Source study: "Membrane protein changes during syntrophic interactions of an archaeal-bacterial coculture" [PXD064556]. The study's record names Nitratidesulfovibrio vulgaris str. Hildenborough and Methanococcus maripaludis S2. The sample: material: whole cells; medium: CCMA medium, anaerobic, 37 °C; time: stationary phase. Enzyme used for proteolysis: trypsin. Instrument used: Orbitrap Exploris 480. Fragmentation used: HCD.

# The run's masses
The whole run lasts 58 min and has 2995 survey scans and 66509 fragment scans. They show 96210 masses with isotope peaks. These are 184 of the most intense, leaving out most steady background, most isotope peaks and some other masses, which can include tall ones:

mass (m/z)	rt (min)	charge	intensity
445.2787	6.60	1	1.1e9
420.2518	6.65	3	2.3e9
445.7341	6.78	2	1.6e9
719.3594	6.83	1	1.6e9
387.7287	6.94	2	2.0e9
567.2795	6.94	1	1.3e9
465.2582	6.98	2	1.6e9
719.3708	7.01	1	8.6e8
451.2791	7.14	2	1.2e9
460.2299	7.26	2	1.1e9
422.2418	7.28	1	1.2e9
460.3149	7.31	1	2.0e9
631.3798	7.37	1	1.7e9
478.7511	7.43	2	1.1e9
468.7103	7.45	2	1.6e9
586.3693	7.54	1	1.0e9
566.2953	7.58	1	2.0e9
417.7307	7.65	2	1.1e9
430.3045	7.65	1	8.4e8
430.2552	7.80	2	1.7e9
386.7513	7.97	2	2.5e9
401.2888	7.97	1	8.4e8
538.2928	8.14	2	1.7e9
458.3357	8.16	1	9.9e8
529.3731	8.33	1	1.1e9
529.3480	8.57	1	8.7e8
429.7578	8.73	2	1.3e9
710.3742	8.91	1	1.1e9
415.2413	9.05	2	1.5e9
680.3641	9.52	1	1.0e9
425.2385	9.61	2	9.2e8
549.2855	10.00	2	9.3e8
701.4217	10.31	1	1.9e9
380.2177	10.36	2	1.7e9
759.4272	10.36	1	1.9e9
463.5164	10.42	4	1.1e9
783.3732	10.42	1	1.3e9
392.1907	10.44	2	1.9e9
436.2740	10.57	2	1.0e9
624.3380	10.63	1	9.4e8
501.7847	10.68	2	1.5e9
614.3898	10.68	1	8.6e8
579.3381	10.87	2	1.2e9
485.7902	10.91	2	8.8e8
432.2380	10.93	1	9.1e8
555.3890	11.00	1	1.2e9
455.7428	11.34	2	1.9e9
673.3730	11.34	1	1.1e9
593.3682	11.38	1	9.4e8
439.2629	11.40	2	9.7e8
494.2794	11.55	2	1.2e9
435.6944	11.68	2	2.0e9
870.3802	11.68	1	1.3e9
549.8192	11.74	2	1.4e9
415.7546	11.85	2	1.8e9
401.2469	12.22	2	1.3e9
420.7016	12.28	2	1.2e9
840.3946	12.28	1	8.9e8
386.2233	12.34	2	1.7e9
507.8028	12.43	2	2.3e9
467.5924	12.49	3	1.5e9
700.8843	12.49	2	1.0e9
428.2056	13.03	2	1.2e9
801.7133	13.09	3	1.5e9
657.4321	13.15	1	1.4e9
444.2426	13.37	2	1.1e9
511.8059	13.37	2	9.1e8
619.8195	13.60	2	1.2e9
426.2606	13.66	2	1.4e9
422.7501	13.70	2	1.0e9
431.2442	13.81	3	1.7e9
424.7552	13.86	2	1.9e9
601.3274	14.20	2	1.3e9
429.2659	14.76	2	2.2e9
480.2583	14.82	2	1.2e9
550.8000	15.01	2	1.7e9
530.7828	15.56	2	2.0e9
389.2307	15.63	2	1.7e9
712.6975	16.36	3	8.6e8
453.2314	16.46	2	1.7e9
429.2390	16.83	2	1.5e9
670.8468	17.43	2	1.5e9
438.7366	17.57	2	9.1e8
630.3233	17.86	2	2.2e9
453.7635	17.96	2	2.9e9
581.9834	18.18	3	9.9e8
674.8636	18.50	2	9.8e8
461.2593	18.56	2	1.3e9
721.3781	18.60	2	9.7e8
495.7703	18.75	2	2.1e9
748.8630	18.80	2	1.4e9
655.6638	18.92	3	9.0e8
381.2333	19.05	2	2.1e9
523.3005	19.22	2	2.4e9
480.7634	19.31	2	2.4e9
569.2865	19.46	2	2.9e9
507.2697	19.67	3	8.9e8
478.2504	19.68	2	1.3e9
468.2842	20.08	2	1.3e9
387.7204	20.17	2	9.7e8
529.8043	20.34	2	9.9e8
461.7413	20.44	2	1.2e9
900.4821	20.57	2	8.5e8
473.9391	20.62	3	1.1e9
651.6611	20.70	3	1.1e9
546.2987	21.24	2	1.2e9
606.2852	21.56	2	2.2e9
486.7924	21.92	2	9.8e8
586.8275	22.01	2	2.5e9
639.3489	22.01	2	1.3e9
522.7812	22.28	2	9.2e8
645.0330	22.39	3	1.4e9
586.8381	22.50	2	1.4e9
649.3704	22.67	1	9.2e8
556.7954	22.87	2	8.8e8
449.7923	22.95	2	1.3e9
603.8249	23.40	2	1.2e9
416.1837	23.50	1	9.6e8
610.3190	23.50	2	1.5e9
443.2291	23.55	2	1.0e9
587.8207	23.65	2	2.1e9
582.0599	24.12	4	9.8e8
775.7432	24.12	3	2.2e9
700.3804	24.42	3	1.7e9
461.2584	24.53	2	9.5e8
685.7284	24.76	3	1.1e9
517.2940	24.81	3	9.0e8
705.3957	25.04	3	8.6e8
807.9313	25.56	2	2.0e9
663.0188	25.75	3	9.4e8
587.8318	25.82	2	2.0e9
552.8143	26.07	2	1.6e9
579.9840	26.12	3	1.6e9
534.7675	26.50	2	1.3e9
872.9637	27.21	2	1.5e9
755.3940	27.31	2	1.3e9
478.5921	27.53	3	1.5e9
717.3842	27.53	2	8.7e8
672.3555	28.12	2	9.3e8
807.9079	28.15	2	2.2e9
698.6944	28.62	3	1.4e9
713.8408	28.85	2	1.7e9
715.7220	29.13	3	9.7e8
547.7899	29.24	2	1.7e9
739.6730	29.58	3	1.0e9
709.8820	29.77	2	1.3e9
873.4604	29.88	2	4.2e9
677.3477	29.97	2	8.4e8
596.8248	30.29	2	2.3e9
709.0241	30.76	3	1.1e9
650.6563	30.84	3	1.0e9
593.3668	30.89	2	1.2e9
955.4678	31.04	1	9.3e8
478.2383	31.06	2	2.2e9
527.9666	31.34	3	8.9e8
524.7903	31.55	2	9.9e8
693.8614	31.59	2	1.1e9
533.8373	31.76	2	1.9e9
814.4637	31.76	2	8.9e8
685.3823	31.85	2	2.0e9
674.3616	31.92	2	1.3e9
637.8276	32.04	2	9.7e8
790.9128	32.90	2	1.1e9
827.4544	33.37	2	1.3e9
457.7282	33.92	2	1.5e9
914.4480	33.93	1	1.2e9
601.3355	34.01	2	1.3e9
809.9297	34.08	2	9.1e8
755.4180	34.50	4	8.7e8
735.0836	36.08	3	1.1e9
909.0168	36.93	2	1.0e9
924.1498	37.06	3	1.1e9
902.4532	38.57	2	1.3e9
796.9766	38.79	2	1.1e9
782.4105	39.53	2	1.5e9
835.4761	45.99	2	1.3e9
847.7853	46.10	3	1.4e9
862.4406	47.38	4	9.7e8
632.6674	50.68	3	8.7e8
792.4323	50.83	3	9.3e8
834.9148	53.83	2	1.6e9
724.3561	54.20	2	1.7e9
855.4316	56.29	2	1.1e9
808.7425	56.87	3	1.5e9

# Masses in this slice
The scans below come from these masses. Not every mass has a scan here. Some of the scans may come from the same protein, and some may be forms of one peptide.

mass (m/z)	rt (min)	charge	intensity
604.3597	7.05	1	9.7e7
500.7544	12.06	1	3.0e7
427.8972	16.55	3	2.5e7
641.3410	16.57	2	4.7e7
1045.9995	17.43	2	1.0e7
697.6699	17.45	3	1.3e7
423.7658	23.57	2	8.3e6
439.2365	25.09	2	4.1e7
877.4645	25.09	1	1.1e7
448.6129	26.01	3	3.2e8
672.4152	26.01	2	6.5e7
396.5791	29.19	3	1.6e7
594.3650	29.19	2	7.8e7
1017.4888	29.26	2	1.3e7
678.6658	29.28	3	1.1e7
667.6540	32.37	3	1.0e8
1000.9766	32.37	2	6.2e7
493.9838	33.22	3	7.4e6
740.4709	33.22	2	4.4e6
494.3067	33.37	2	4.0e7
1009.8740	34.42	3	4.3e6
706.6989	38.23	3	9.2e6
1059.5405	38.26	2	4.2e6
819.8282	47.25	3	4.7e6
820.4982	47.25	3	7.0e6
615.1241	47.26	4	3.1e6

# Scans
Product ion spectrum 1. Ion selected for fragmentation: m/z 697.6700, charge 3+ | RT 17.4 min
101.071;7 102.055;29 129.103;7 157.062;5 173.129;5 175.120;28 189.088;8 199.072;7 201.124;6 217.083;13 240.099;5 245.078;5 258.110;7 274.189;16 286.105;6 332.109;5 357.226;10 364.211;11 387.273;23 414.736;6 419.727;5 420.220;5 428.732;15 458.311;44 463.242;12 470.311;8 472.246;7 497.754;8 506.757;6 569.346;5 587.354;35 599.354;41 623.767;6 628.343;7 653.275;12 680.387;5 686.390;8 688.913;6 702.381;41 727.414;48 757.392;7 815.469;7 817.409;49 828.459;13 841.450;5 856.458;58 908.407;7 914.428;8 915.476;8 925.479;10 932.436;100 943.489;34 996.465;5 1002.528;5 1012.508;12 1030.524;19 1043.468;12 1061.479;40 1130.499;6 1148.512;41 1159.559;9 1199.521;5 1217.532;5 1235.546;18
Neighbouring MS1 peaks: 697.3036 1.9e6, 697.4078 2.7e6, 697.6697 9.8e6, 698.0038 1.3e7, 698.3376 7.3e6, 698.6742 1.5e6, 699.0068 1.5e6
Peaks accounted for:
175.120 y(1) +R
274.189 y(2) +V
387.273 y(3) +L
458.311 y(4) +A
587.354 y(5) +E
702.381 y(6) +D
817.409 y(7) +D
932.436 y(8) +D
1061.479 y(9) +E
1148.512 y(10) +S
1235.546 y(11) +S
996.465 y(17)^2
201.124 b(2) +VT
357.226 b(3) +R
470.311 b(4) +I
599.354 b(5) +E
727.414 b(6) +Q
364.211 b(6)^2
856.458 b(7) +E
428.732 b(7)^2
943.489 b(8) +S
472.246 b(8)^2
1030.524 b(9) +S
1159.559 b(10) +E
569.346 y(5)-H2O
914.428 y(8)-H2O
1043.468 y(9)-H2O
1130.499 y(10)-H2O
1217.532 y(11)-H2O
419.727 b(7)-H2O^2
420.220 b(7)-NH3^2
925.479 b(8)-H2O
463.242 b(8)-H2O^2
1012.508 b(9)-H2O
506.757 b(9)-H2O^2
173.129 a(2)
828.459 a(7)
1002.528 a(9)
189.088 int. ES-CO
199.072 int. ES-H2O
217.083 int. ES
240.099 int. EQ-H2O
245.078 int. ED
258.110 int. EQ
332.109 int. SED
101.071 Imm-Q
102.055 Imm-E
Best candidate: VTRIEQESSEDDDEALVR
Certainty: 99%
Source protein: Lon protease (lon, Q72CE6, Nitratidesulfovibrio vulgaris)

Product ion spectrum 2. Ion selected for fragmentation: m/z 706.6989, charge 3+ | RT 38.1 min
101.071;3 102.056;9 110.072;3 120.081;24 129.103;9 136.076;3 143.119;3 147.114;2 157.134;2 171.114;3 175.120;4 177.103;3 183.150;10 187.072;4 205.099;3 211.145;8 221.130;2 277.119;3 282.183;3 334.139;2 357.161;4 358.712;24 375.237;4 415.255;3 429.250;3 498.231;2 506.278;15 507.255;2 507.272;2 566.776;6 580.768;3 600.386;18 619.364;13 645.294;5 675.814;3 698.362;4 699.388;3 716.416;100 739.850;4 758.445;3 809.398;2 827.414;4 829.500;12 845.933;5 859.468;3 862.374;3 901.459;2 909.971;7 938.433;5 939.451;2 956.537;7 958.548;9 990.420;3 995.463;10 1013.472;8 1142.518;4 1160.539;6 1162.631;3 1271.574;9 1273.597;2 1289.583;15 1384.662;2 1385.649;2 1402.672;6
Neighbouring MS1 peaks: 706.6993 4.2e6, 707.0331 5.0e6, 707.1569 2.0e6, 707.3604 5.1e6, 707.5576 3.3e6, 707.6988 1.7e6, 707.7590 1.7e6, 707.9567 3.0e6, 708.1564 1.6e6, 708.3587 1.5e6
Peaks accounted for:
175.120 y(1) +R
375.237 y(3) +SL
506.278 y(4) +M
619.364 y(5) +L
716.416 y(6) +P
358.712 y(6)^2
829.500 y(7) +L
415.255 y(7)^2
958.548 y(8) +E
1162.631 y(10) +GF
845.933 y(14)^2
909.971 y(15)^2 +Q
187.072 b(2) +EG
698.362 b(6)
1013.472 b(9) +EEG
1160.539 b(10) +F
580.768 b(10)^2
1289.583 b(11) +E
645.294 b(11)^2
1402.672 b(12) +L
699.388 y(6)-NH3
901.459 y(15)-NH3^2
809.398 b(7)-H2O
938.433 b(8)-H2O
995.463 b(9)-H2O
498.231 b(9)-H2O^2
1142.518 b(10)-H2O
1271.574 b(11)-H2O
1384.662 b(12)-H2O
1385.649 b(12)-NH3
102.056 a(1)
143.119 int. GL-CO
171.114 int. GL
177.103 int. GF-CO
183.150 int. LP-CO
205.099 int. GF
211.145 int. LP
277.119 int. FE
334.139 int. EGF
101.071 Imm-Q
120.081 Imm-F
Best candidate: EGLQNREEGFELPLMSLR
Certainty: 99%
Source protein: Lon protease (lon, Q72CE6, Nitratidesulfovibrio vulgaris)

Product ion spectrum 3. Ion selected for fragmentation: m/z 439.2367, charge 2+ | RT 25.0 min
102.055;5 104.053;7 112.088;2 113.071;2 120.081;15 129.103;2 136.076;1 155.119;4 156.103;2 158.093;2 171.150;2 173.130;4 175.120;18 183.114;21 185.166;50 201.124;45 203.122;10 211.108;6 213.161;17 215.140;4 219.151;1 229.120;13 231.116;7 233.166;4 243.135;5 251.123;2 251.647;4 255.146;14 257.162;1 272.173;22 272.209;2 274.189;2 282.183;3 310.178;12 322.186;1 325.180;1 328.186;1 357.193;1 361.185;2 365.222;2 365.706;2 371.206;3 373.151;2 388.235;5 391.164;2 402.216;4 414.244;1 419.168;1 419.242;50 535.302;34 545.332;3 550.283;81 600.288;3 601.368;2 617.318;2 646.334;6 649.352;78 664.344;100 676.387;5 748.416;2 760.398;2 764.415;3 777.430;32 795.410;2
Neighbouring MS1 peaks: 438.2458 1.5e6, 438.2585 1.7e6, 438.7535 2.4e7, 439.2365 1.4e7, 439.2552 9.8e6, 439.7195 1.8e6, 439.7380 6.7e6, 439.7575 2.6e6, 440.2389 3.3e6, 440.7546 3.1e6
Peaks accounted for:
175.120 y(1) +R
272.173 y(2) +P
419.242 y(3) +F
550.283 y(4) +M
649.352 y(5) +V
325.180 y(5)^2
748.416 y(6) +V
229.120 b(2) +EV
328.186 b(3) +V
158.093 y(1)-NH3
255.146 y(2)-NH3
402.216 y(3)-NH3
211.108 b(2)-H2O
310.178 b(3)-H2O
102.055 a(1)
201.124 a(2)
203.122 int. VM-CO
231.116 int. VM
104.053 Imm-M
112.088 Imm-R-NH3
120.081 Imm-F
Best candidate: EVVMFPR
Certainty: 99%
Source protein: Lon protease (lon, Q72CE6, Nitratidesulfovibrio vulgaris)

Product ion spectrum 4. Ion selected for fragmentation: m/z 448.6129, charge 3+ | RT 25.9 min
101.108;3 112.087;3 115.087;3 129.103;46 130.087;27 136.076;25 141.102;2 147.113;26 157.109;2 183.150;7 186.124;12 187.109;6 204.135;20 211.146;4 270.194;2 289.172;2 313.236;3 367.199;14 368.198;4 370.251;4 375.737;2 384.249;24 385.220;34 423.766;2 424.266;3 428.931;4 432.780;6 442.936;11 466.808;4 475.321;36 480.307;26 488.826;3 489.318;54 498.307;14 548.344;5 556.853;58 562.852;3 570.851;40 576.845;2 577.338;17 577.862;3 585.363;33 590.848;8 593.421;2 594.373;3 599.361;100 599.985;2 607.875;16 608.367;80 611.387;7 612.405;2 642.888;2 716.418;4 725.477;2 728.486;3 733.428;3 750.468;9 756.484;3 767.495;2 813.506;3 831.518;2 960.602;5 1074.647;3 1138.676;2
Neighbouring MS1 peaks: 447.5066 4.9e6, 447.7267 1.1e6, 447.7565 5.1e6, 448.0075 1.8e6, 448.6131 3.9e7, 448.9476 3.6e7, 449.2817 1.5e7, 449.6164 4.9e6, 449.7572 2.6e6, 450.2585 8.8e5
Peaks accounted for:
147.113 y(1) +K
204.135 y(2) +G
367.199 y(3) +Y
577.338 y(5) +PI
289.172 y(5)^2
423.766 y(7)^2 +LR
480.307 y(8)^2 +L
1074.647 y(9) +D
270.194 b(2) +RL
385.220 b(3) +D
498.307 b(4) +L
611.387 b(5) +L
767.495 b(6) +R
384.249 b(6)^2
432.780 b(7)^2 +P
489.318 b(8)^2 +I
570.851 b(9)^2 +Y
599.361 b(10)^2 +G
129.103 y(1)-H2O
130.087 y(1)-NH3
186.124 y(2)-H2O
187.109 y(2)-NH3
716.418 y(6)-NH3
585.363 y(10)-H2O^2
368.198 b(3)-NH3
750.468 b(6)-NH3
375.737 b(6)-NH3^2
424.266 b(7)-NH3^2
960.602 b(8)-NH3
590.848 b(10)-NH3^2
442.936 precursor-NH3^3
183.150 int. PI-CO
211.146 int. PI
101.108 Imm-K
112.087 Imm-R-NH3
136.076 Imm-Y
Best candidate: RLDLLRPIYGK
Certainty: 99%
Source protein: S-adenosylmethionine synthase (metK, Q729A3, Nitratidesulfovibrio vulgaris)

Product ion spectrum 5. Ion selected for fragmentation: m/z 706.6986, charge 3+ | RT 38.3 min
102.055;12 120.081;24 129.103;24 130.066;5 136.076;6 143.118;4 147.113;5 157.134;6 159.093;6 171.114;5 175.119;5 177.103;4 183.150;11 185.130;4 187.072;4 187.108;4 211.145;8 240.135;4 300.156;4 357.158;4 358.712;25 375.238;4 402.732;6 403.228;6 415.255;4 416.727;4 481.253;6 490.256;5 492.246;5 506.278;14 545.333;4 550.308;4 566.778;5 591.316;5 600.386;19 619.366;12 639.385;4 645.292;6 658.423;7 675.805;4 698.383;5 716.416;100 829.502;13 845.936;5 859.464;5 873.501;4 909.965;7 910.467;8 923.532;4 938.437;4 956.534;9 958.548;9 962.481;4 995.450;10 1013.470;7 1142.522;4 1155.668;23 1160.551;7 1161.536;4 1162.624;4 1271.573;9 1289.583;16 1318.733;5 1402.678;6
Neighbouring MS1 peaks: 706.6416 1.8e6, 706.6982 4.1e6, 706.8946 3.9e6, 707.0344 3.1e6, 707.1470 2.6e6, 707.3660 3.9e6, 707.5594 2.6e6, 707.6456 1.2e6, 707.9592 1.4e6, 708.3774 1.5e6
The same precursor as scan 2 and at about the same time. Recurring here: that scan's y(6), y(6)^2, y(7), y(7)^2, y(8), y(10), y(14)^2 and y(15)^2.
Peaks accounted for:
175.119 y(1) +R
375.238 y(3) +SL
506.278 y(4) +M
619.366 y(5) +L
716.416 y(6) +P
358.712 y(6)^2
829.502 y(7) +L
415.255 y(7)^2
958.548 y(8) +E
1162.624 y(10) +GF
845.936 y(14)^2
909.965 y(15)^2 +Q
187.072 b(2) +EG
300.156 b(3) +L
1013.470 b(9)
1160.551 b(10) +F
1289.583 b(11) +E
645.292 b(11)^2
1402.678 b(12) +L
938.437 b(8)-H2O
995.450 b(9)-H2O
1142.522 b(10)-H2O
1271.573 b(11)-H2O
102.055 a(1)
143.118 int. GL-CO
171.114 int. GL
183.150 int. LP-CO
211.145 int. LP
120.081 Imm-F
910.467 y(15)^2 M+1
Best candidate: EGLQNREEGFELPLMSLR
Certainty: 99%
Source protein: Lon protease (lon, Q72CE6, Nitratidesulfovibrio vulgaris)

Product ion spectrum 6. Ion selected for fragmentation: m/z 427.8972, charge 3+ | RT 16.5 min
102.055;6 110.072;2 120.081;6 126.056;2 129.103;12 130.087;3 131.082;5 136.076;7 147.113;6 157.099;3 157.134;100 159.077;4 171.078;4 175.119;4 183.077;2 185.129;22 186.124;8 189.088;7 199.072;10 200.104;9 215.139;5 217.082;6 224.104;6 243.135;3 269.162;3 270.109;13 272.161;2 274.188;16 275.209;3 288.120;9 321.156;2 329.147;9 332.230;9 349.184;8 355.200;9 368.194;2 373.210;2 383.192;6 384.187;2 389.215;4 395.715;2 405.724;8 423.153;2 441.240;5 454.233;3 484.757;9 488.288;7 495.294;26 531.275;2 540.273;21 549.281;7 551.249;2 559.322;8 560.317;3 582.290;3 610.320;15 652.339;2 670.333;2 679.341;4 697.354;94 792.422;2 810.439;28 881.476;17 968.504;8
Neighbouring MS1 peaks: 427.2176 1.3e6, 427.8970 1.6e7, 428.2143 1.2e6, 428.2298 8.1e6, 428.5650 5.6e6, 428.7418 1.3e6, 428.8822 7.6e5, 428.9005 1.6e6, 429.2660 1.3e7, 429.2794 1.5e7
Peaks accounted for:
147.113 y(1) +K
275.209 y(2) +K
332.230 y(3) +G
495.294 y(4) +Y
610.320 y(5) +D
697.354 y(6) +S
349.184 y(6)^2
810.439 y(7) +I
405.724 y(7)^2
881.476 y(8) +A
441.240 y(8)^2
968.504 y(9) +S
484.757 y(9)^2
549.281 y(10)^2 +E
185.129 b(2) +AI
129.103 y(1)-H2O
130.087 y(1)-NH3
679.341 y(6)-H2O
792.422 y(7)-H2O
540.273 y(10)-H2O^2
383.192 b(4)-H2O
454.233 b(5)-H2O
157.134 a(2)
131.082 int. SA-CO
159.077 int. SA
186.124 int. GK
189.088 int. ES-CO
199.072 int. ES-H2O
215.139 int. IE-CO
217.082 int. ES
243.135 int. IE
270.109 int. ESA-H2O
272.161 int. SAI
288.120 int. ESA
423.153 int. SDYG
102.055 Imm-E
136.076 Imm-Y
Best candidate: AIESAISDYGKK
Certainty: 99%
Source protein: Lon protease (lon, Q72CE6, Nitratidesulfovibrio vulgaris)

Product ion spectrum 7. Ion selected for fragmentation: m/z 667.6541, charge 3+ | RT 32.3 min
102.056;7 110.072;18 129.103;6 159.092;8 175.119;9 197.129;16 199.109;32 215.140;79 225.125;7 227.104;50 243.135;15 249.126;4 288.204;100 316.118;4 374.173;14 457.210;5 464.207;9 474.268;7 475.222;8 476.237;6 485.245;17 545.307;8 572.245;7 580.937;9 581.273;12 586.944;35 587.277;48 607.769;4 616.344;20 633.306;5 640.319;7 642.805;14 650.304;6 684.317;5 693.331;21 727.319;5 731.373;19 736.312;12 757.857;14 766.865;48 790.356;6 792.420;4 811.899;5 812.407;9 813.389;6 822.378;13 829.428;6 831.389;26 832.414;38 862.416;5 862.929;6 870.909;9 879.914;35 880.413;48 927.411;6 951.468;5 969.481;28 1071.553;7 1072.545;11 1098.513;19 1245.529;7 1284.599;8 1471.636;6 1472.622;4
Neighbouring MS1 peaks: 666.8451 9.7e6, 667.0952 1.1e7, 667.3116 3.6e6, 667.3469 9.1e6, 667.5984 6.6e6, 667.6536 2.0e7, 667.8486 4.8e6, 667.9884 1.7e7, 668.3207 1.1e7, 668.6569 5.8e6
Peaks accounted for:
175.119 y(1) +R
288.204 y(2) +L
474.268 y(4) +AD
545.307 y(5) +A
616.344 y(6) +A
731.373 y(7) +D
832.414 y(8) +T
969.481 y(9) +H
485.245 y(9)^2
1098.513 y(10) +E
1284.599 y(11) +W
642.805 y(11)^2
693.331 y(12)^2 +T
766.865 y(13)^2 +F
831.389 y(14)^2 +E
879.914 y(15)^2 +P
586.944 y(15)^3
243.135 b(2) +EL
951.468 y(9)-H2O
476.237 y(9)-H2O^2
684.317 y(12)-H2O^2
757.857 y(13)-H2O^2
822.378 y(14)-H2O^2
870.909 y(15)-H2O^2
225.125 b(2)-H2O
102.056 a(1)
215.140 a(2)
199.109 int. PE-CO
227.104 int. PE
249.126 int. FT
374.173 int. PEF
475.222 int. PEFT
110.072 Imm-H
159.092 Imm-W
587.277 y(15)^3 M+1
880.413 y(15)^2 M+1
Best candidate: ELPEFTWEHTDAAADLR
Certainty: 99%
Source protein: S-adenosylmethionine synthase (metK, Q729A3, Nitratidesulfovibrio vulgaris)

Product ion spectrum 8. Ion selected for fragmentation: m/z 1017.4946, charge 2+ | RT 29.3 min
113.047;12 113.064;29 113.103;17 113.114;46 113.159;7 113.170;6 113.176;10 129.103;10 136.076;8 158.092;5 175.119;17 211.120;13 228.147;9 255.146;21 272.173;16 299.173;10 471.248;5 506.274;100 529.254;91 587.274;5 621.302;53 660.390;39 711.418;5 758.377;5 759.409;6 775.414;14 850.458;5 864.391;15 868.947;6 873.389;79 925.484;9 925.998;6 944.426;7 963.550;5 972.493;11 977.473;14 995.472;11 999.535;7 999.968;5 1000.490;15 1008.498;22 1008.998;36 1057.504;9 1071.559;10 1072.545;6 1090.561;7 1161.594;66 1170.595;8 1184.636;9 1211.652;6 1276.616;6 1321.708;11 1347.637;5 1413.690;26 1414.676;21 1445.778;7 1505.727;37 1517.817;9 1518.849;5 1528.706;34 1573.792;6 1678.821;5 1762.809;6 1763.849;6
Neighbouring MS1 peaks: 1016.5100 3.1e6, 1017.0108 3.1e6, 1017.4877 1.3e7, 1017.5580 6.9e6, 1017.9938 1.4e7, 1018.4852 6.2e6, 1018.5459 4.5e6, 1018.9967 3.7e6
Peaks accounted for:
175.119 y(1) +R
272.173 y(2) +P
506.274 y(4) +AY
621.302 y(5) +D
864.391 y(8) +GAD
977.473 y(9) +I
1090.561 y(10) +I
1161.594 y(11) +A
1276.616 y(12) +D
1505.727 y(15) +GTA
228.147 b(2) +AR
529.254 b(4) +WD
873.389 b(8)
944.426 b(9) +A
1057.504 b(10) +I
1170.595 b(11) +I
1413.690 b(14) +GAD
1528.706 b(15) +D
1762.809 b(17) +AY
158.092 y(1)-NH3
255.146 y(2)-NH3
1072.545 y(10)-H2O
211.120 b(2)-NH3
136.076 Imm-Y
Best candidate: ARWDGTADAIIGADDAYPR
Certainty: 99%
Source protein: Lon protease (lon, Q72CE6, Nitratidesulfovibrio vulgaris)

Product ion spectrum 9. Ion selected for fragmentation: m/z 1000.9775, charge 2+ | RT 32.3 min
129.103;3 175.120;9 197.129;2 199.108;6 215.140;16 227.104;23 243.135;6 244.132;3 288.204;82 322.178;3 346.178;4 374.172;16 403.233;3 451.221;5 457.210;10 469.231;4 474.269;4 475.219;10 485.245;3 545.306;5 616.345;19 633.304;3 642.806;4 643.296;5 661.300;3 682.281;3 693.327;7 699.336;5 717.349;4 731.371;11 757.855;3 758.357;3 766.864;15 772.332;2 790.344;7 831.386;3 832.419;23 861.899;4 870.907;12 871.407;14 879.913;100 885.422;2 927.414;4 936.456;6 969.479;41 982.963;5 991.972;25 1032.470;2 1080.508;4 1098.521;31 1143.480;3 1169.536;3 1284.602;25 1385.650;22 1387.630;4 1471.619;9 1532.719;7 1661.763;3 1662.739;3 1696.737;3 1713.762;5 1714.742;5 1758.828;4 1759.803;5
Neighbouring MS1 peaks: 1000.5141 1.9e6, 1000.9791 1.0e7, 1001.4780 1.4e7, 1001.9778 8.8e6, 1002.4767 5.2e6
The same neutral mass as scan 7, in a different charge state and at about the same time. Shared peaks include scan 7's y(9)^2, y(10), y(11), y(11)^2, y(12)^2, y(13)^2, y(14)^2 and y(15)^2.
Peaks accounted for:
175.120 y(1) +R
288.204 y(2) +L
403.233 y(3) +D
474.269 y(4) +A
545.306 y(5) +A
616.345 y(6) +A
731.371 y(7) +D
832.419 y(8) +T
969.479 y(9) +H
485.245 y(9)^2
1098.521 y(10) +E
1284.602 y(11) +W
642.806 y(11)^2
1385.650 y(12) +T
693.327 y(12)^2
1532.719 y(13) +F
766.864 y(13)^2
1661.763 y(14) +E
831.386 y(14)^2
1758.828 y(15) +P
879.913 y(15)^2
936.456 y(16)^2 +L
243.135 b(2) +EL
469.231 b(4) +PE
717.349 b(6) +FT
1032.470 b(8) +WE
1169.536 b(9) +H
1713.762 b(15)
1080.508 y(10)-H2O
757.855 y(13)-H2O^2
758.357 y(13)-NH3^2
870.907 y(15)-H2O^2
322.178 b(3)-H2O
451.221 b(4)-H2O
699.336 b(6)-H2O
885.422 b(7)-H2O
215.140 a(2)
991.972 precursor-H2O^2
199.108 int. PE-CO
227.104 int. PE
374.172 int. PEF
475.219 int. PEFT
661.300 int. PEFTW
790.344 int. PEFTWE
871.407 y(15)-H2O^2 M+1
Best candidate: ELPEFTWEHTDAAADLR
Certainty: 99%
Source protein: S-adenosylmethionine synthase (metK, Q729A3, Nitratidesulfovibrio vulgaris)

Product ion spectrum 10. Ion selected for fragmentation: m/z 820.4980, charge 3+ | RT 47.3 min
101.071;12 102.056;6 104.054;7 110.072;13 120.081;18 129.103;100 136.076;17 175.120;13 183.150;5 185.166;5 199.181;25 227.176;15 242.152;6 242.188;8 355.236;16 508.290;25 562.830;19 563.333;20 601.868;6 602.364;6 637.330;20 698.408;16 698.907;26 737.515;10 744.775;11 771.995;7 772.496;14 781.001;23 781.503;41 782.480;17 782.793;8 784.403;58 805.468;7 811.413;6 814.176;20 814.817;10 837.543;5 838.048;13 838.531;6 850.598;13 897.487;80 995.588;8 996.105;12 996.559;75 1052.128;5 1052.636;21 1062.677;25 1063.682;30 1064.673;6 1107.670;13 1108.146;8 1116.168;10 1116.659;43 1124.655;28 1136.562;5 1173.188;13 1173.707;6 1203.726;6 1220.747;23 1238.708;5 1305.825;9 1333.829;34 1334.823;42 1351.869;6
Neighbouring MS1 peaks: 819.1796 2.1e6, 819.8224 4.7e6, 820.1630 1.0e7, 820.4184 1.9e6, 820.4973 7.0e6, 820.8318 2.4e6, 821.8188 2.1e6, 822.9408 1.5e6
Peaks accounted for:
175.120 y(1) +R
508.290 y(4) +GLY
637.330 y(5) +E
784.403 y(6) +F
897.487 y(7) +L
996.559 y(8) +V
1124.655 y(9) +K
562.830 y(9)^2
698.408 y(12)^2 +GTI
995.588 y(17)^2
1052.128 y(18)^2 +L
1116.168 y(19)^2 +Q
227.176 b(2) +IL
355.236 b(3) +Q
737.515 b(6) +LLR
850.598 b(7) +L
1062.677 b(9) +PD
1220.747 b(11) +GT
1333.829 b(12) +I
781.001 b(14)^2 +KV
837.543 b(15)^2 +L
1203.726 b(11)-NH3
601.868 b(11)-H2O^2
602.364 b(11)-NH3^2
771.995 b(14)-H2O^2
772.496 b(14)-NH3^2
199.181 a(2)
242.152 int. LQ
242.188 int. IK
101.071 Imm-Q
102.056 Imm-E
120.081 Imm-F
136.076 Imm-Y
563.333 y(9)^2 M+1
698.907 y(12)^2 M+1
781.503 b(14)^2 M+1
838.048 b(15)^2 M+1
1052.636 y(18)^2 M+1
1063.682 b(9) M+1
1334.823 b(12) M+1
Best candidate: ILQLLRLPDGTIKVLFEGLYR via the M+2 peak
Certainty: 99%
Source protein: Lon protease (lon, Q72CE6, Nitratidesulfovibrio vulgaris)

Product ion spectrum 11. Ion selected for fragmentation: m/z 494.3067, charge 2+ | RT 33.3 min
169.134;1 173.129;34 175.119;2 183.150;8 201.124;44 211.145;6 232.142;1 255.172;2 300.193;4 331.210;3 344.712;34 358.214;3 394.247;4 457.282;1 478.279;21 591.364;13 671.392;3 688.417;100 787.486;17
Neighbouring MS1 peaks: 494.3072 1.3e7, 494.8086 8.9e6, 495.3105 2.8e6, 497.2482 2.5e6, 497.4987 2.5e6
Peaks accounted for:
175.119 y(1) +R
232.142 y(2) +G
331.210 y(3) +V
478.279 y(4) +F
591.364 y(5) +L
688.417 y(6) +P
344.712 y(6)^2
787.486 y(7) +V
394.247 y(7)^2
201.124 b(2) +SI
300.193 b(3) +V
671.392 y(6)-NH3
173.129 a(2)
183.150 int. PL-CO
211.145 int. PL
358.214 int. PLF
457.282 int. VPLF
Best candidate: SIVPLFVGR
Certainty: 99%
Source protein: Lon protease (lon, Q72CE6, Nitratidesulfovibrio vulgaris)

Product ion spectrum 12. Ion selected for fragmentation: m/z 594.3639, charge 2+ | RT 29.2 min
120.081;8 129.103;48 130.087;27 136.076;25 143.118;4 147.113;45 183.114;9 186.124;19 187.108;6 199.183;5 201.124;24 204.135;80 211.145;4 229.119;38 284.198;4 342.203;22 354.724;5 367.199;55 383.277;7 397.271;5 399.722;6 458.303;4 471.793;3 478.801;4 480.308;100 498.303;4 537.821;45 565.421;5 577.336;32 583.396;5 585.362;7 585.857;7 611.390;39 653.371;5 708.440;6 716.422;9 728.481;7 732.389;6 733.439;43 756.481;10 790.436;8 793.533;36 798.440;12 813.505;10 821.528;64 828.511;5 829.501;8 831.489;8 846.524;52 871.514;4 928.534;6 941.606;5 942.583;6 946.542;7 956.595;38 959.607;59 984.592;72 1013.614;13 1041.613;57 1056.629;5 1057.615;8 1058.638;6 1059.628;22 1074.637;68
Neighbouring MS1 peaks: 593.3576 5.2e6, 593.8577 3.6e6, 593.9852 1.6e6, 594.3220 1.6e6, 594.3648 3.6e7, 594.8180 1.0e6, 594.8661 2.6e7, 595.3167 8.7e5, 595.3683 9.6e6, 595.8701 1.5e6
Against scan 4, this peptide measures about 156.10 Da lighter. The peaks in common include that scan's y(1), y(2), y(3), y(5), y(8)^2 and y(9). Shifted by that mass, divided by the ion's charge: scan 4's b(3) to 229.119 (b(2) here), b(4) to 342.203 (b(3) here), b(6) to 611.390 (b(5) here), b(7)^2 to 354.724 (b(6)^2 here).
Peaks accounted for:
147.113 y(1) +K
204.135 y(2) +G
367.199 y(3) +Y
577.336 y(5) +PI
733.439 y(6) +R
846.524 y(7) +L
959.607 y(8) +L
480.308 y(8)^2
1074.637 y(9) +D
537.821 y(9)^2
229.119 b(2) +LD
342.203 b(3) +L
611.390 b(5) +LR
708.440 b(6) +P
354.724 b(6)^2
821.528 b(7) +I
984.592 b(8) +Y
1041.613 b(9) +G
129.103 y(1)-H2O
130.087 y(1)-NH3
186.124 y(2)-H2O
187.108 y(2)-NH3
829.501 y(7)-NH3
942.583 y(8)-NH3
471.793 y(8)-NH3^2
1056.629 y(9)-H2O
1057.615 y(9)-NH3
201.124 a(2)
583.396 a(5)
793.533 a(7)
956.595 a(8)
1013.614 a(9)
585.362 precursor-H2O^2
211.145 int. PI
383.277 int. LLR
498.303 int. DLLR
136.076 Imm-Y
Best candidate: LDLLRPIYGK
Certainty: 99%
Source protein: S-adenosylmethionine synthase (metK, Q729A3, Nitratidesulfovibrio vulgaris)

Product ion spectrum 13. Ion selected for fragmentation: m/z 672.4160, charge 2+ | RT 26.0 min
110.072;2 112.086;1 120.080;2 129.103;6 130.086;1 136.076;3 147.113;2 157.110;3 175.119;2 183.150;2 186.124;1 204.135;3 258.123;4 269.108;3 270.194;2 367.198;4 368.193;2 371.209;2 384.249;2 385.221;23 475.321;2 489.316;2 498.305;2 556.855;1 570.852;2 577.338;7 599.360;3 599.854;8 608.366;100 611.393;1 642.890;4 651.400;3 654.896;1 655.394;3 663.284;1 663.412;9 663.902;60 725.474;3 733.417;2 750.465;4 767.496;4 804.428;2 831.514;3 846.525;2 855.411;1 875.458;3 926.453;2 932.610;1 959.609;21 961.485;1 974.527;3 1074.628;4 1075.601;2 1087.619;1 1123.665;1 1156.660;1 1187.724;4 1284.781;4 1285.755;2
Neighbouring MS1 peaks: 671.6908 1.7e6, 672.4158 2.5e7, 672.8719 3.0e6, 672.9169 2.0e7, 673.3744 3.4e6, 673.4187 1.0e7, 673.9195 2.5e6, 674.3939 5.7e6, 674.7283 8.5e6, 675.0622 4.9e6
The same neutral mass as scan 4, in a different charge state and at about the same time. Recurring here: that scan's b(8)^2, b(9)^2, b(10)^2, y(1), y(2), y(3), y(5) and y(9).
Peaks accounted for:
147.113 y(1) +K
204.135 y(2) +G
367.198 y(3) +Y
577.338 y(5) +PI
846.525 y(7) +LR
959.609 y(8) +L
1074.628 y(9) +D
1187.724 y(10) +L
270.194 b(2) +RL
385.221 b(3) +D
498.305 b(4) +L
611.393 b(5) +L
767.496 b(6) +R
384.249 b(6)^2
489.316 b(8)^2 +PI
570.852 b(9)^2 +Y
599.360 b(10)^2 +G
129.103 y(1)-H2O
130.086 y(1)-NH3
186.124 y(2)-H2O
368.193 b(3)-NH3
750.465 b(6)-NH3
1123.665 b(9)-NH3
663.412 precursor-H2O^2
663.902 precursor-NH3^2
112.086 Imm-R-NH3
136.076 Imm-Y
Best candidate: RLDLLRPIYGK
Certainty: 99%
Source protein: S-adenosylmethionine synthase (metK, Q729A3, Nitratidesulfovibrio vulgaris)

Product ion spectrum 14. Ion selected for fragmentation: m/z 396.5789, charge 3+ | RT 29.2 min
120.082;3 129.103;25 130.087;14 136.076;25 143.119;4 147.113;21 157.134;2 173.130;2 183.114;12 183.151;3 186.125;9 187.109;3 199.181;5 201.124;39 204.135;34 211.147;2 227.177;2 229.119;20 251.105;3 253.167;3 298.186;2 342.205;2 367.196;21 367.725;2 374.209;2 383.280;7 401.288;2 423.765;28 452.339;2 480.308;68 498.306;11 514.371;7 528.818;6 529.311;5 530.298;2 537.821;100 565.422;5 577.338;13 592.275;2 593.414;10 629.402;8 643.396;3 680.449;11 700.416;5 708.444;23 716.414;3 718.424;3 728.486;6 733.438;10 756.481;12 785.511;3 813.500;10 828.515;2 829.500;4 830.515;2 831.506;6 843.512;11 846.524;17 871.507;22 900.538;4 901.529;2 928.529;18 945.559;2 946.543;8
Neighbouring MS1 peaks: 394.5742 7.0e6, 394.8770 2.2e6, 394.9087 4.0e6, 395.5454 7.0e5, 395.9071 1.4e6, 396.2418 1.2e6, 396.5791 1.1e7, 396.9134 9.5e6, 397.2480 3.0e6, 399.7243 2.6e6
The same neutral mass as scan 12, at another charge and at about the same time. Shared peaks include scan 12's y(1), y(2), y(3), y(5), y(6), y(7), y(8)^2 and y(9)^2.
Peaks accounted for:
147.113 y(1) +K
204.135 y(2) +G
367.196 y(3) +Y
577.338 y(5) +PI
733.438 y(6) +R
846.524 y(7) +L
423.765 y(7)^2
480.308 y(8)^2 +L
537.821 y(9)^2 +D
229.119 b(2) +LD
342.205 b(3) +L
708.444 b(6) +LRP
129.103 y(1)-H2O
130.087 y(1)-NH3
186.125 y(2)-H2O
187.109 y(2)-NH3
716.414 y(6)-NH3
829.500 y(7)-NH3
528.818 y(9)-H2O^2
529.311 y(9)-NH3^2
201.124 a(2)
680.449 a(6)
183.151 int. PI-CO
199.181 int. LL-CO
211.147 int. PI
227.177 int. LL
374.209 int. PIY
383.280 int. LLR
498.306 int. DLLR
136.076 Imm-Y
Best candidate: LDLLRPIYGK
Certainty: 99%
Source protein: S-adenosylmethionine synthase (metK, Q729A3, Nitratidesulfovibrio vulgaris)

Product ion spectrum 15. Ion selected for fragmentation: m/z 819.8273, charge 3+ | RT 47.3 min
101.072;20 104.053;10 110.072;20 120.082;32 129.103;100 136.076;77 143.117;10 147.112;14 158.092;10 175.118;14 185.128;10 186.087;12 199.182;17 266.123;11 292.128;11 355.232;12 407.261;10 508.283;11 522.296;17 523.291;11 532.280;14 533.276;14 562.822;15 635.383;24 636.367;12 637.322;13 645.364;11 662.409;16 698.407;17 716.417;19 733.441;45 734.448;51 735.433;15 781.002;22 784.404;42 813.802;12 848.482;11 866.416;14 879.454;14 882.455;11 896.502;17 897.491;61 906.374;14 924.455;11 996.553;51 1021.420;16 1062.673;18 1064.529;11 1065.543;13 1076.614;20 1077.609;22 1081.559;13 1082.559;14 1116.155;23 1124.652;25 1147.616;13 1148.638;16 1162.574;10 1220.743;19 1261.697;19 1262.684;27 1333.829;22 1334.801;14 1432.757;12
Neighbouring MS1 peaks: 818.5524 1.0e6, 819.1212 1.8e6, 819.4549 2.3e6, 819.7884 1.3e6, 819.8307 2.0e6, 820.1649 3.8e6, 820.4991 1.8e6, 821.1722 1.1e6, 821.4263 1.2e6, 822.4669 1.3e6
Peaks accounted for:
175.118 y(1) +R
508.283 y(4) +GLY
637.322 y(5) +E
784.404 y(6) +F
897.491 y(7) +L
996.553 y(8) +V
1124.652 y(9) +K
562.822 y(9)^2
698.407 y(12)^2 +GTI
1116.155 y(19)^2
355.232 b(3) +ILQ
1062.673 b(9)
1220.743 b(11) +GT
1333.829 b(12) +I
781.002 b(14)^2 +KV
158.092 y(1)-NH3
199.182 a(2)
101.072 Imm-Q
120.082 Imm-F
136.076 Imm-Y
Best candidate: ILQLLRLPDGTIKVLFEGLYR
Certainty: 99%
Source protein: Lon protease (lon, Q72CE6, Nitratidesulfovibrio vulgaris)
Further peaks fit a co-eluting peptide: QHLLGLAYQGLNADNLVIDFIK (3+), giving y(1) 147.112, y(4) 522.296, y(5) 635.383, b(7) 733.441, y(6) 734.448, b(8) 896.502

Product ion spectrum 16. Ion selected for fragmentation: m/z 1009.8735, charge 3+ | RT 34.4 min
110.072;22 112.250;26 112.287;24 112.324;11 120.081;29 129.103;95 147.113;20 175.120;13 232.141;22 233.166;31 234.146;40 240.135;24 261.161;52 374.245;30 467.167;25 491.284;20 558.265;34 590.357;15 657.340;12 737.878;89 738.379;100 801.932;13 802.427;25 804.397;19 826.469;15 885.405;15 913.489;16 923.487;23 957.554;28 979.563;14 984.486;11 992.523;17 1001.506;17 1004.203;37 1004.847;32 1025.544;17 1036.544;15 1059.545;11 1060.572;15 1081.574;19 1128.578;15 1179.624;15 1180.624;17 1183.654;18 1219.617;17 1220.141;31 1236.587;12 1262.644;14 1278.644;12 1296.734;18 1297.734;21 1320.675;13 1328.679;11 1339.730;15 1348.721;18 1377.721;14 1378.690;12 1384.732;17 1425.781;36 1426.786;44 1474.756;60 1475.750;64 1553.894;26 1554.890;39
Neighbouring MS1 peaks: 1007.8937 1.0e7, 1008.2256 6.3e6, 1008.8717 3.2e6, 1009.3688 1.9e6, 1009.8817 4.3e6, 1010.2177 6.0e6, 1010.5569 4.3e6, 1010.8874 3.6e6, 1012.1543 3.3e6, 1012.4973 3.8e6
Peaks accounted for:
147.113 y(1) +K
234.146 y(2) +S
491.284 y(5) +GTV
590.357 y(6) +V
1320.675 y(12)
1474.756 y(14) +PG
737.878 y(14)^2
801.932 y(15)^2 +K
261.161 b(2) +IF
374.245 b(3) +L
957.554 b(8)
1183.654 b(10) +PE
1296.734 b(11) +L
1425.781 b(12) +E
1081.574 b(19)^2
129.103 y(1)-H2O
233.166 a(2)
1004.203 precursor-NH3^3
120.081 Imm-F
738.379 y(14)^2 M+1
802.427 y(15)^2 M+1
1297.734 b(11) M+1
1426.786 b(12) M+1
1475.750 y(14) M+1
Best candidate: IFLVAQREPELEKPGPEDLFEVGTVSK
Certainty: 99%
Source protein: Lon protease (lon, Q72CE6, Nitratidesulfovibrio vulgaris)

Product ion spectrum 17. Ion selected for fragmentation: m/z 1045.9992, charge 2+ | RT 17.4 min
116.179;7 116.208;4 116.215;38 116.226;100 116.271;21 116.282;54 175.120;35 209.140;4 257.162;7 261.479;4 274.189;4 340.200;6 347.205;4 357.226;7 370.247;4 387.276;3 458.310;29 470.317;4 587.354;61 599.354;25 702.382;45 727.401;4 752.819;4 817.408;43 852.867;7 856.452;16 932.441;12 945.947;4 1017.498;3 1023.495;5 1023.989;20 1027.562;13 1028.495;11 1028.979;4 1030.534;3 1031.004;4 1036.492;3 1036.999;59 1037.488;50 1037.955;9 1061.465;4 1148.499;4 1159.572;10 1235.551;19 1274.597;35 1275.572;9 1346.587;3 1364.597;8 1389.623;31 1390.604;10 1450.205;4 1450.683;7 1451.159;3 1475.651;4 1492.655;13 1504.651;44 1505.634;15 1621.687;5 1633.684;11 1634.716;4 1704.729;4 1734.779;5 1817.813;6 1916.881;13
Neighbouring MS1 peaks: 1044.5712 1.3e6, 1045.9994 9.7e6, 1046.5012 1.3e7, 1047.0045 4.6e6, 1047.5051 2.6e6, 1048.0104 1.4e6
Same neutral mass as scan 1, at another charge and at about the same time. Recurring here: scan 1's y(4), y(5), y(6), y(7), y(8), y(9), y(10) and y(11).
Peaks accounted for:
175.120 y(1) +R
274.189 y(2) +V
387.276 y(3) +L
458.310 y(4) +A
587.354 y(5) +E
702.382 y(6) +D
817.408 y(7) +D
932.441 y(8) +D
1061.465 y(9) +E
1148.499 y(10) +S
1235.551 y(11) +S
1364.597 y(12) +E
1492.655 y(13) +Q
1621.687 y(14) +E
1734.779 y(15) +I
945.947 y(16)^2 +R
357.226 b(3) +VTR
470.317 b(4) +I
599.354 b(5) +E
727.401 b(6) +Q
856.452 b(7) +E
1030.534 b(9) +SS
1159.572 b(10) +E
1274.597 b(11) +D
1389.623 b(12) +D
1504.651 b(13) +D
752.819 b(13)^2
1633.684 b(14) +E
1704.729 b(15) +A
852.867 b(15)^2
1817.813 b(16) +L
1916.881 b(17) +V
257.162 y(2)-NH3
370.247 y(3)-NH3
1346.587 y(12)-H2O
340.200 b(3)-NH3
1036.999 precursor-H2O^2
1037.488 precursor-NH3^2
Best candidate: VTRIEQESSEDDDEALVR
Certainty: 99%
Source protein: Lon protease (lon, Q72CE6, Nitratidesulfovibrio vulgaris)

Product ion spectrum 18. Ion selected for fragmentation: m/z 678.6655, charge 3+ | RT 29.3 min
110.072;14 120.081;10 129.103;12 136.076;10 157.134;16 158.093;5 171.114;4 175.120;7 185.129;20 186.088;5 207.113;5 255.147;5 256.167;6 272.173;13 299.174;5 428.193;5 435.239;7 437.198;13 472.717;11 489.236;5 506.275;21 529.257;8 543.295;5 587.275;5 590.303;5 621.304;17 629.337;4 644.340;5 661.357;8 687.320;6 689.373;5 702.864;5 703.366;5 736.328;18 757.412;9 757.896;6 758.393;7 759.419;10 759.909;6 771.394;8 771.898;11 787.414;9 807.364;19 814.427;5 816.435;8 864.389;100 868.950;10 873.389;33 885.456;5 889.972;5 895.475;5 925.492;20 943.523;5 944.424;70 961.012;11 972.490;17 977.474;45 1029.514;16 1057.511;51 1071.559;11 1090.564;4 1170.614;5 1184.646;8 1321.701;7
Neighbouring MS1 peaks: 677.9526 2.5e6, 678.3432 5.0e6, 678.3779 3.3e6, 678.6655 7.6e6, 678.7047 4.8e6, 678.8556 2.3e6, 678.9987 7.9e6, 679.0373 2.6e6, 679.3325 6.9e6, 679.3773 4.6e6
Same neutral mass as scan 8, in a different charge state and at about the same time. Recurring here: scan 8's b(10), y(1), y(2), y(4), y(5), y(8), y(9) and y(10).
Peaks accounted for:
175.120 y(1) +R
272.173 y(2) +P
435.239 y(3) +Y
506.275 y(4) +A
621.304 y(5) +D
736.328 y(6) +D
807.364 y(7) +A
864.389 y(8) +G
977.474 y(9) +I
489.236 y(9)^2
1090.564 y(10) +I
529.257 b(4)
687.320 b(6) +GT
873.389 b(8) +AD
437.198 b(8)^2
944.424 b(9) +A
472.717 b(9)^2
1057.511 b(10) +I
158.093 y(1)-NH3
255.147 y(2)-NH3
428.193 b(8)-H2O^2
1029.514 a(10)
157.134 int. AI-CO
171.114 int. IG
185.129 int. AI
136.076 Imm-Y
Best candidate: ARWDGTADAIIGADDAYPR
Certainty: 99%
Source protein: Lon protease (lon, Q72CE6, Nitratidesulfovibrio vulgaris)

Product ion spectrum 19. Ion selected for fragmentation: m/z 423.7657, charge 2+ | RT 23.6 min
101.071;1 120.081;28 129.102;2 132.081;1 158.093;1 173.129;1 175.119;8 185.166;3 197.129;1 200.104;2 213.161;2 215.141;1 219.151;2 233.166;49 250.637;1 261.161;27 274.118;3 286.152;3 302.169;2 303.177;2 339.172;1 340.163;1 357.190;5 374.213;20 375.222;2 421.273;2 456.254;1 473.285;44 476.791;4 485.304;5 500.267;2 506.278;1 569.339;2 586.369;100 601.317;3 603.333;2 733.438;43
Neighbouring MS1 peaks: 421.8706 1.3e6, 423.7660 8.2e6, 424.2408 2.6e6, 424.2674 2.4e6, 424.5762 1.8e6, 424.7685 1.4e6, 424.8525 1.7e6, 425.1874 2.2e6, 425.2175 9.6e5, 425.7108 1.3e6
Peaks accounted for:
175.119 y(1) +R
303.177 y(2) +Q
374.213 y(3) +A
473.285 y(4) +V
586.369 y(5) +L
733.438 y(6) +F
261.161 b(2) +IF
158.093 y(1)-NH3
286.152 y(2)-NH3
357.190 y(3)-NH3
456.254 y(4)-NH3
569.339 y(5)-NH3
233.166 a(2)
185.166 int. LV-CO
200.104 int. AQ
213.161 int. LV
101.071 Imm-Q
120.081 Imm-F
Best candidate: IFLVAQR
Certainty: 99%
Source protein: Lon protease (lon, Q72CE6, Nitratidesulfovibrio vulgaris)

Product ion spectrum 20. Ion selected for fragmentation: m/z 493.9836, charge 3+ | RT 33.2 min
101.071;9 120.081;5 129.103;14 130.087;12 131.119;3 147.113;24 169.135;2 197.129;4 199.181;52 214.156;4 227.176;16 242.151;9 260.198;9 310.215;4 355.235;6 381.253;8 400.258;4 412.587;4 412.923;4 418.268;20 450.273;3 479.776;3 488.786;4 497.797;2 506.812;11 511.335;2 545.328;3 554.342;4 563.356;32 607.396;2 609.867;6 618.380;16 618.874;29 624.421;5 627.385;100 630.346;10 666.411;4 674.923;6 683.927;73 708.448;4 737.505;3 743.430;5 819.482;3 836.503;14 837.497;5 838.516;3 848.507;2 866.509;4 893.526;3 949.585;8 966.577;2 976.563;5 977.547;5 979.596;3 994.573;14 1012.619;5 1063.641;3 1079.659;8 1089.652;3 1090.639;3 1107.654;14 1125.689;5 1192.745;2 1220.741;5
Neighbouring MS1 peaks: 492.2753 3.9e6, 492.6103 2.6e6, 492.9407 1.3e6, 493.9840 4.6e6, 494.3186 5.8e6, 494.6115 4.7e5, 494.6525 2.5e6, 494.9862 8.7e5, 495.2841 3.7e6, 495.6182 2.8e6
Against scan 15, the neutral mass is about 977.53 Da lighter. Shared peaks include scan 15's b(3) and b(11). Moved by the same mass, divided by the ion's charge: that scan's y(19)^2 to 627.385 (y(11)^2 here).
Peaks accounted for:
147.113 y(1) +K
260.198 y(2) +I
418.268 y(4) +GT
630.346 y(6) +PD
743.430 y(7) +L
450.273 y(8)^2 +R
1012.619 y(9) +L
506.812 y(9)^2
563.356 y(10)^2 +L
627.385 y(11)^2 +Q
683.927 y(12)^2 +L
227.176 b(2) +IL
355.235 b(3) +Q
737.505 b(6) +LLR
1220.741 b(11)
129.103 y(1)-H2O
130.087 y(1)-NH3
400.258 y(4)-H2O
618.380 y(11)-H2O^2
618.874 y(11)-NH3^2
674.923 y(12)-H2O^2
199.181 a(2)
1192.745 a(11)
214.156 int. LQ-CO
242.151 int. LQ
511.335 int. QLLR
101.071 Imm-Q
Best candidate: ILQLLRLPDGTIK
Certainty: 99%
Source protein: Lon protease (lon, Q72CE6, Nitratidesulfovibrio vulgaris)

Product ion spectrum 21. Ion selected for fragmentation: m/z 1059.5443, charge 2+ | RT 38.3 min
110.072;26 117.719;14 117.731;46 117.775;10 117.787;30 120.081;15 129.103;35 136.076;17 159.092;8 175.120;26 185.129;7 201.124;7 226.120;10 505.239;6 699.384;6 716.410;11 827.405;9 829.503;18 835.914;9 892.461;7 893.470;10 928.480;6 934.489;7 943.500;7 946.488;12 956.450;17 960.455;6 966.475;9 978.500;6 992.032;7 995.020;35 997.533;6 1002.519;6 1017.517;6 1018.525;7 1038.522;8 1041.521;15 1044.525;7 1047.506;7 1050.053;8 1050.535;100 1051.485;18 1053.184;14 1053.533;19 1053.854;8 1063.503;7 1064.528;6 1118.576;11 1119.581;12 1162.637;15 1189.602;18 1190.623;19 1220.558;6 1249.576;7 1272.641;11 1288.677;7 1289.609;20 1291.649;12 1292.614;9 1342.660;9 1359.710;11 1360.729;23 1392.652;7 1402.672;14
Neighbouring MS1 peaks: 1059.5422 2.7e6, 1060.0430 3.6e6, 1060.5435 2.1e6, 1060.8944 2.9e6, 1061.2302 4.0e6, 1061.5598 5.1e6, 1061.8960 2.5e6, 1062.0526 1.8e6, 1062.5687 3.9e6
The same neutral mass as scan 5, in a different charge state and at about the same time. Shared peaks include that scan's b(12), y(1), y(6), y(7) and y(10).
Peaks accounted for:
175.120 y(1) +R
716.410 y(6)
829.503 y(7) +L
1162.637 y(10) +GFE
995.020 y(17)^2
827.405 b(7)
956.450 b(8) +E
1402.672 b(12)
699.384 y(6)-NH3
1050.535 precursor-H2O^2
120.081 Imm-F
Best candidate: EGLQNREEGFELPLMSLR
Certainty: 90%
Source protein: Lon protease (lon, Q72CE6, Nitratidesulfovibrio vulgaris)

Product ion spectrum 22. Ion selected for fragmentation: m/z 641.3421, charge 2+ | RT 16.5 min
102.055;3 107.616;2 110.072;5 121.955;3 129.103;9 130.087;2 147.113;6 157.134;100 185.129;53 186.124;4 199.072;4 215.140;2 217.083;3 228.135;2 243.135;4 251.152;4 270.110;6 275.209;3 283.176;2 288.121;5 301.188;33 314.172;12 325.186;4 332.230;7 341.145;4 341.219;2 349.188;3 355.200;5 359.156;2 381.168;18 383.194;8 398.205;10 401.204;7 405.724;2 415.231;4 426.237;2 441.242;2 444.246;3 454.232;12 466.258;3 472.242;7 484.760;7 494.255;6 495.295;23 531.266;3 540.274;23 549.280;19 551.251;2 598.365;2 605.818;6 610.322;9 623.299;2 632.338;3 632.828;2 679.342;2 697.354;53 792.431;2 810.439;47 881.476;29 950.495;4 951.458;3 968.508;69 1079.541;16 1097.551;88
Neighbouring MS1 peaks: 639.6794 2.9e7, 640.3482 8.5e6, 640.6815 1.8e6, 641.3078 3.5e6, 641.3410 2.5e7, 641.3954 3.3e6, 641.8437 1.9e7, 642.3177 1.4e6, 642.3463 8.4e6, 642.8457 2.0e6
Same neutral mass as scan 6, at another charge and at about the same time. The peaks in common include scan 6's y(6), y(7), y(7)^2, y(8), y(8)^2, y(9), y(9)^2 and y(10)^2.
Peaks accounted for:
147.113 y(1) +K
275.209 y(2) +K
332.230 y(3) +G
495.295 y(4) +Y
610.322 y(5) +D
697.354 y(6) +S
810.439 y(7) +I
405.724 y(7)^2
881.476 y(8) +A
441.242 y(8)^2
968.508 y(9) +S
484.760 y(9)^2
1097.551 y(10) +E
549.280 y(10)^2
605.818 y(11)^2 +I
185.129 b(2) +AI
314.172 b(3) +E
401.204 b(4) +S
472.242 b(5) +A
129.103 y(1)-H2O
130.087 y(1)-NH3
679.342 y(6)-H2O
792.431 y(7)-H2O
950.495 y(9)-H2O
1079.541 y(10)-H2O
540.274 y(10)-H2O^2
383.194 b(4)-H2O
454.232 b(5)-H2O
157.134 a(2)
444.246 a(5)
632.338 precursor-H2O^2
632.828 precursor-NH3^2
186.124 int. GK
199.072 int. ES-H2O
215.140 int. IE-CO
217.083 int. ES
243.135 int. IE
270.110 int. ESA-H2O
288.121 int. ESA
349.188 int. YGK
102.055 Imm-E
Best candidate: AIESAISDYGKK
Certainty: 99%
Source protein: Lon protease (lon, Q72CE6, Nitratidesulfovibrio vulgaris)

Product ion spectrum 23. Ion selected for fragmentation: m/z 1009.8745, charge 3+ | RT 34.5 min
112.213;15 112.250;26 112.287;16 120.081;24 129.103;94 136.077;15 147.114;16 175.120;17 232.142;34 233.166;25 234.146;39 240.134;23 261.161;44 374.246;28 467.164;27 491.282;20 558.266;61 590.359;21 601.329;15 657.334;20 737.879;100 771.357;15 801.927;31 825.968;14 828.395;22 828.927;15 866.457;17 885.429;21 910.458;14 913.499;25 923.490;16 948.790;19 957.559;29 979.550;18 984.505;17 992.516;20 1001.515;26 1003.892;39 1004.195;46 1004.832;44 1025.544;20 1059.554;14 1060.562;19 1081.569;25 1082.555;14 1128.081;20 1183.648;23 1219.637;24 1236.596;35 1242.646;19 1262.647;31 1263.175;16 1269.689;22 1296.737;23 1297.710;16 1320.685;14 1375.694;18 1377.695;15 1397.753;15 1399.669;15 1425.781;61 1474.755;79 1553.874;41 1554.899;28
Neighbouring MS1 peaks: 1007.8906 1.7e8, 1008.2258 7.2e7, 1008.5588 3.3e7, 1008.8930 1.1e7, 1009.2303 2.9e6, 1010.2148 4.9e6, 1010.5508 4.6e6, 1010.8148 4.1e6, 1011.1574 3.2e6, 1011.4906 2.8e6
Same precursor as scan 16 and at about the same time. Shared peaks include that scan's y(1), y(2), y(5), y(6), y(12), y(14), y(14)^2 and y(15)^2.
Peaks accounted for:
147.114 y(1) +K
234.146 y(2) +S
491.282 y(5) +GTV
590.359 y(6) +V
866.457 y(8) +FE
979.550 y(9) +L
1320.685 y(12) +PED
1377.695 y(13) +G
1474.755 y(14) +P
737.879 y(14)^2
801.927 y(15)^2 +K
1242.646 y(22)^2
261.161 b(2) +IF
374.246 b(3) +L
957.559 b(8)
1183.648 b(10) +PE
1296.737 b(11) +L
1425.781 b(12) +E
1553.874 b(13) +K
825.968 b(14)^2 +P
1219.637 b(21)^2
1397.753 b(25)^2
129.103 y(1)-H2O
233.166 a(2)
1004.195 precursor-NH3^3
120.081 Imm-F
Best candidate: IFLVAQREPELEKPGPEDLFEVGTVSK
Certainty: 99%
Source protein: Lon protease (lon, Q72CE6, Nitratidesulfovibrio vulgaris)

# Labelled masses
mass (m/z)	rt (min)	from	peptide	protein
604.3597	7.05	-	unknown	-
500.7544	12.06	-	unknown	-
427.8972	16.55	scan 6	AIESAISDYGKK	lon
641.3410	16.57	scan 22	AIESAISDYGKK	lon
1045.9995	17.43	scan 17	VTRIEQESSEDDDEALVR	lon
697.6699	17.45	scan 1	VTRIEQESSEDDDEALVR	lon
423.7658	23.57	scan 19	IFLVAQR	lon
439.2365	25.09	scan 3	EVVMFPR	lon
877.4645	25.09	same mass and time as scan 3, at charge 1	EVVMFPR	lon
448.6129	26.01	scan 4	RLDLLRPIYGK	metK
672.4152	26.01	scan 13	RLDLLRPIYGK	metK
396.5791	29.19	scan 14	LDLLRPIYGK	metK
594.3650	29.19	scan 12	LDLLRPIYGK	metK
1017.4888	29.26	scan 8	ARWDGTADAIIGADDAYPR	lon
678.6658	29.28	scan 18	ARWDGTADAIIGADDAYPR	lon
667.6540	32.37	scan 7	ELPEFTWEHTDAAADLR	metK
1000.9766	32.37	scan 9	ELPEFTWEHTDAAADLR	metK
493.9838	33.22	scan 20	ILQLLRLPDGTIK	lon
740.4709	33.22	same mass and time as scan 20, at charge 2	ILQLLRLPDGTIK	lon
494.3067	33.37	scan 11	SIVPLFVGR	lon
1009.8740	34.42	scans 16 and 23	IFLVAQREPELEKPGPEDLFEVGTVSK	lon
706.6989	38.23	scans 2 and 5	EGLQNREEGFELPLMSLR	lon
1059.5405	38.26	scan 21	EGLQNREEGFELPLMSLR	lon
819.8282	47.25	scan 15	ILQLLRLPDGTIKVLFEGLYR	lon
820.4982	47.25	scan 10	ILQLLRLPDGTIKVLFEGLYR via the M+2 peak	lon
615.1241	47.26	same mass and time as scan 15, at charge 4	ILQLLRLPDGTIKVLFEGLYR	lon

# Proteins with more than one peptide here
- Scans 1, 2, 3, 5, 6, 8, 10, 11, 15, 16, 17, 18, 19, 20, 21, 22 and 23: 10 peptides of Lon protease (lon, Q72CE6, Nitratidesulfovibrio vulgaris). These scans cover residues 7-40, 46-124 and 127-144 of its 821 residues.
- Scans 4, 7, 9, 12, 13 and 14: 3 peptides of S-adenosylmethionine synthase (metK, Q729A3, Nitratidesulfovibrio vulgaris). These scans cover residues 350-360 and 370-386 of its 391 residues.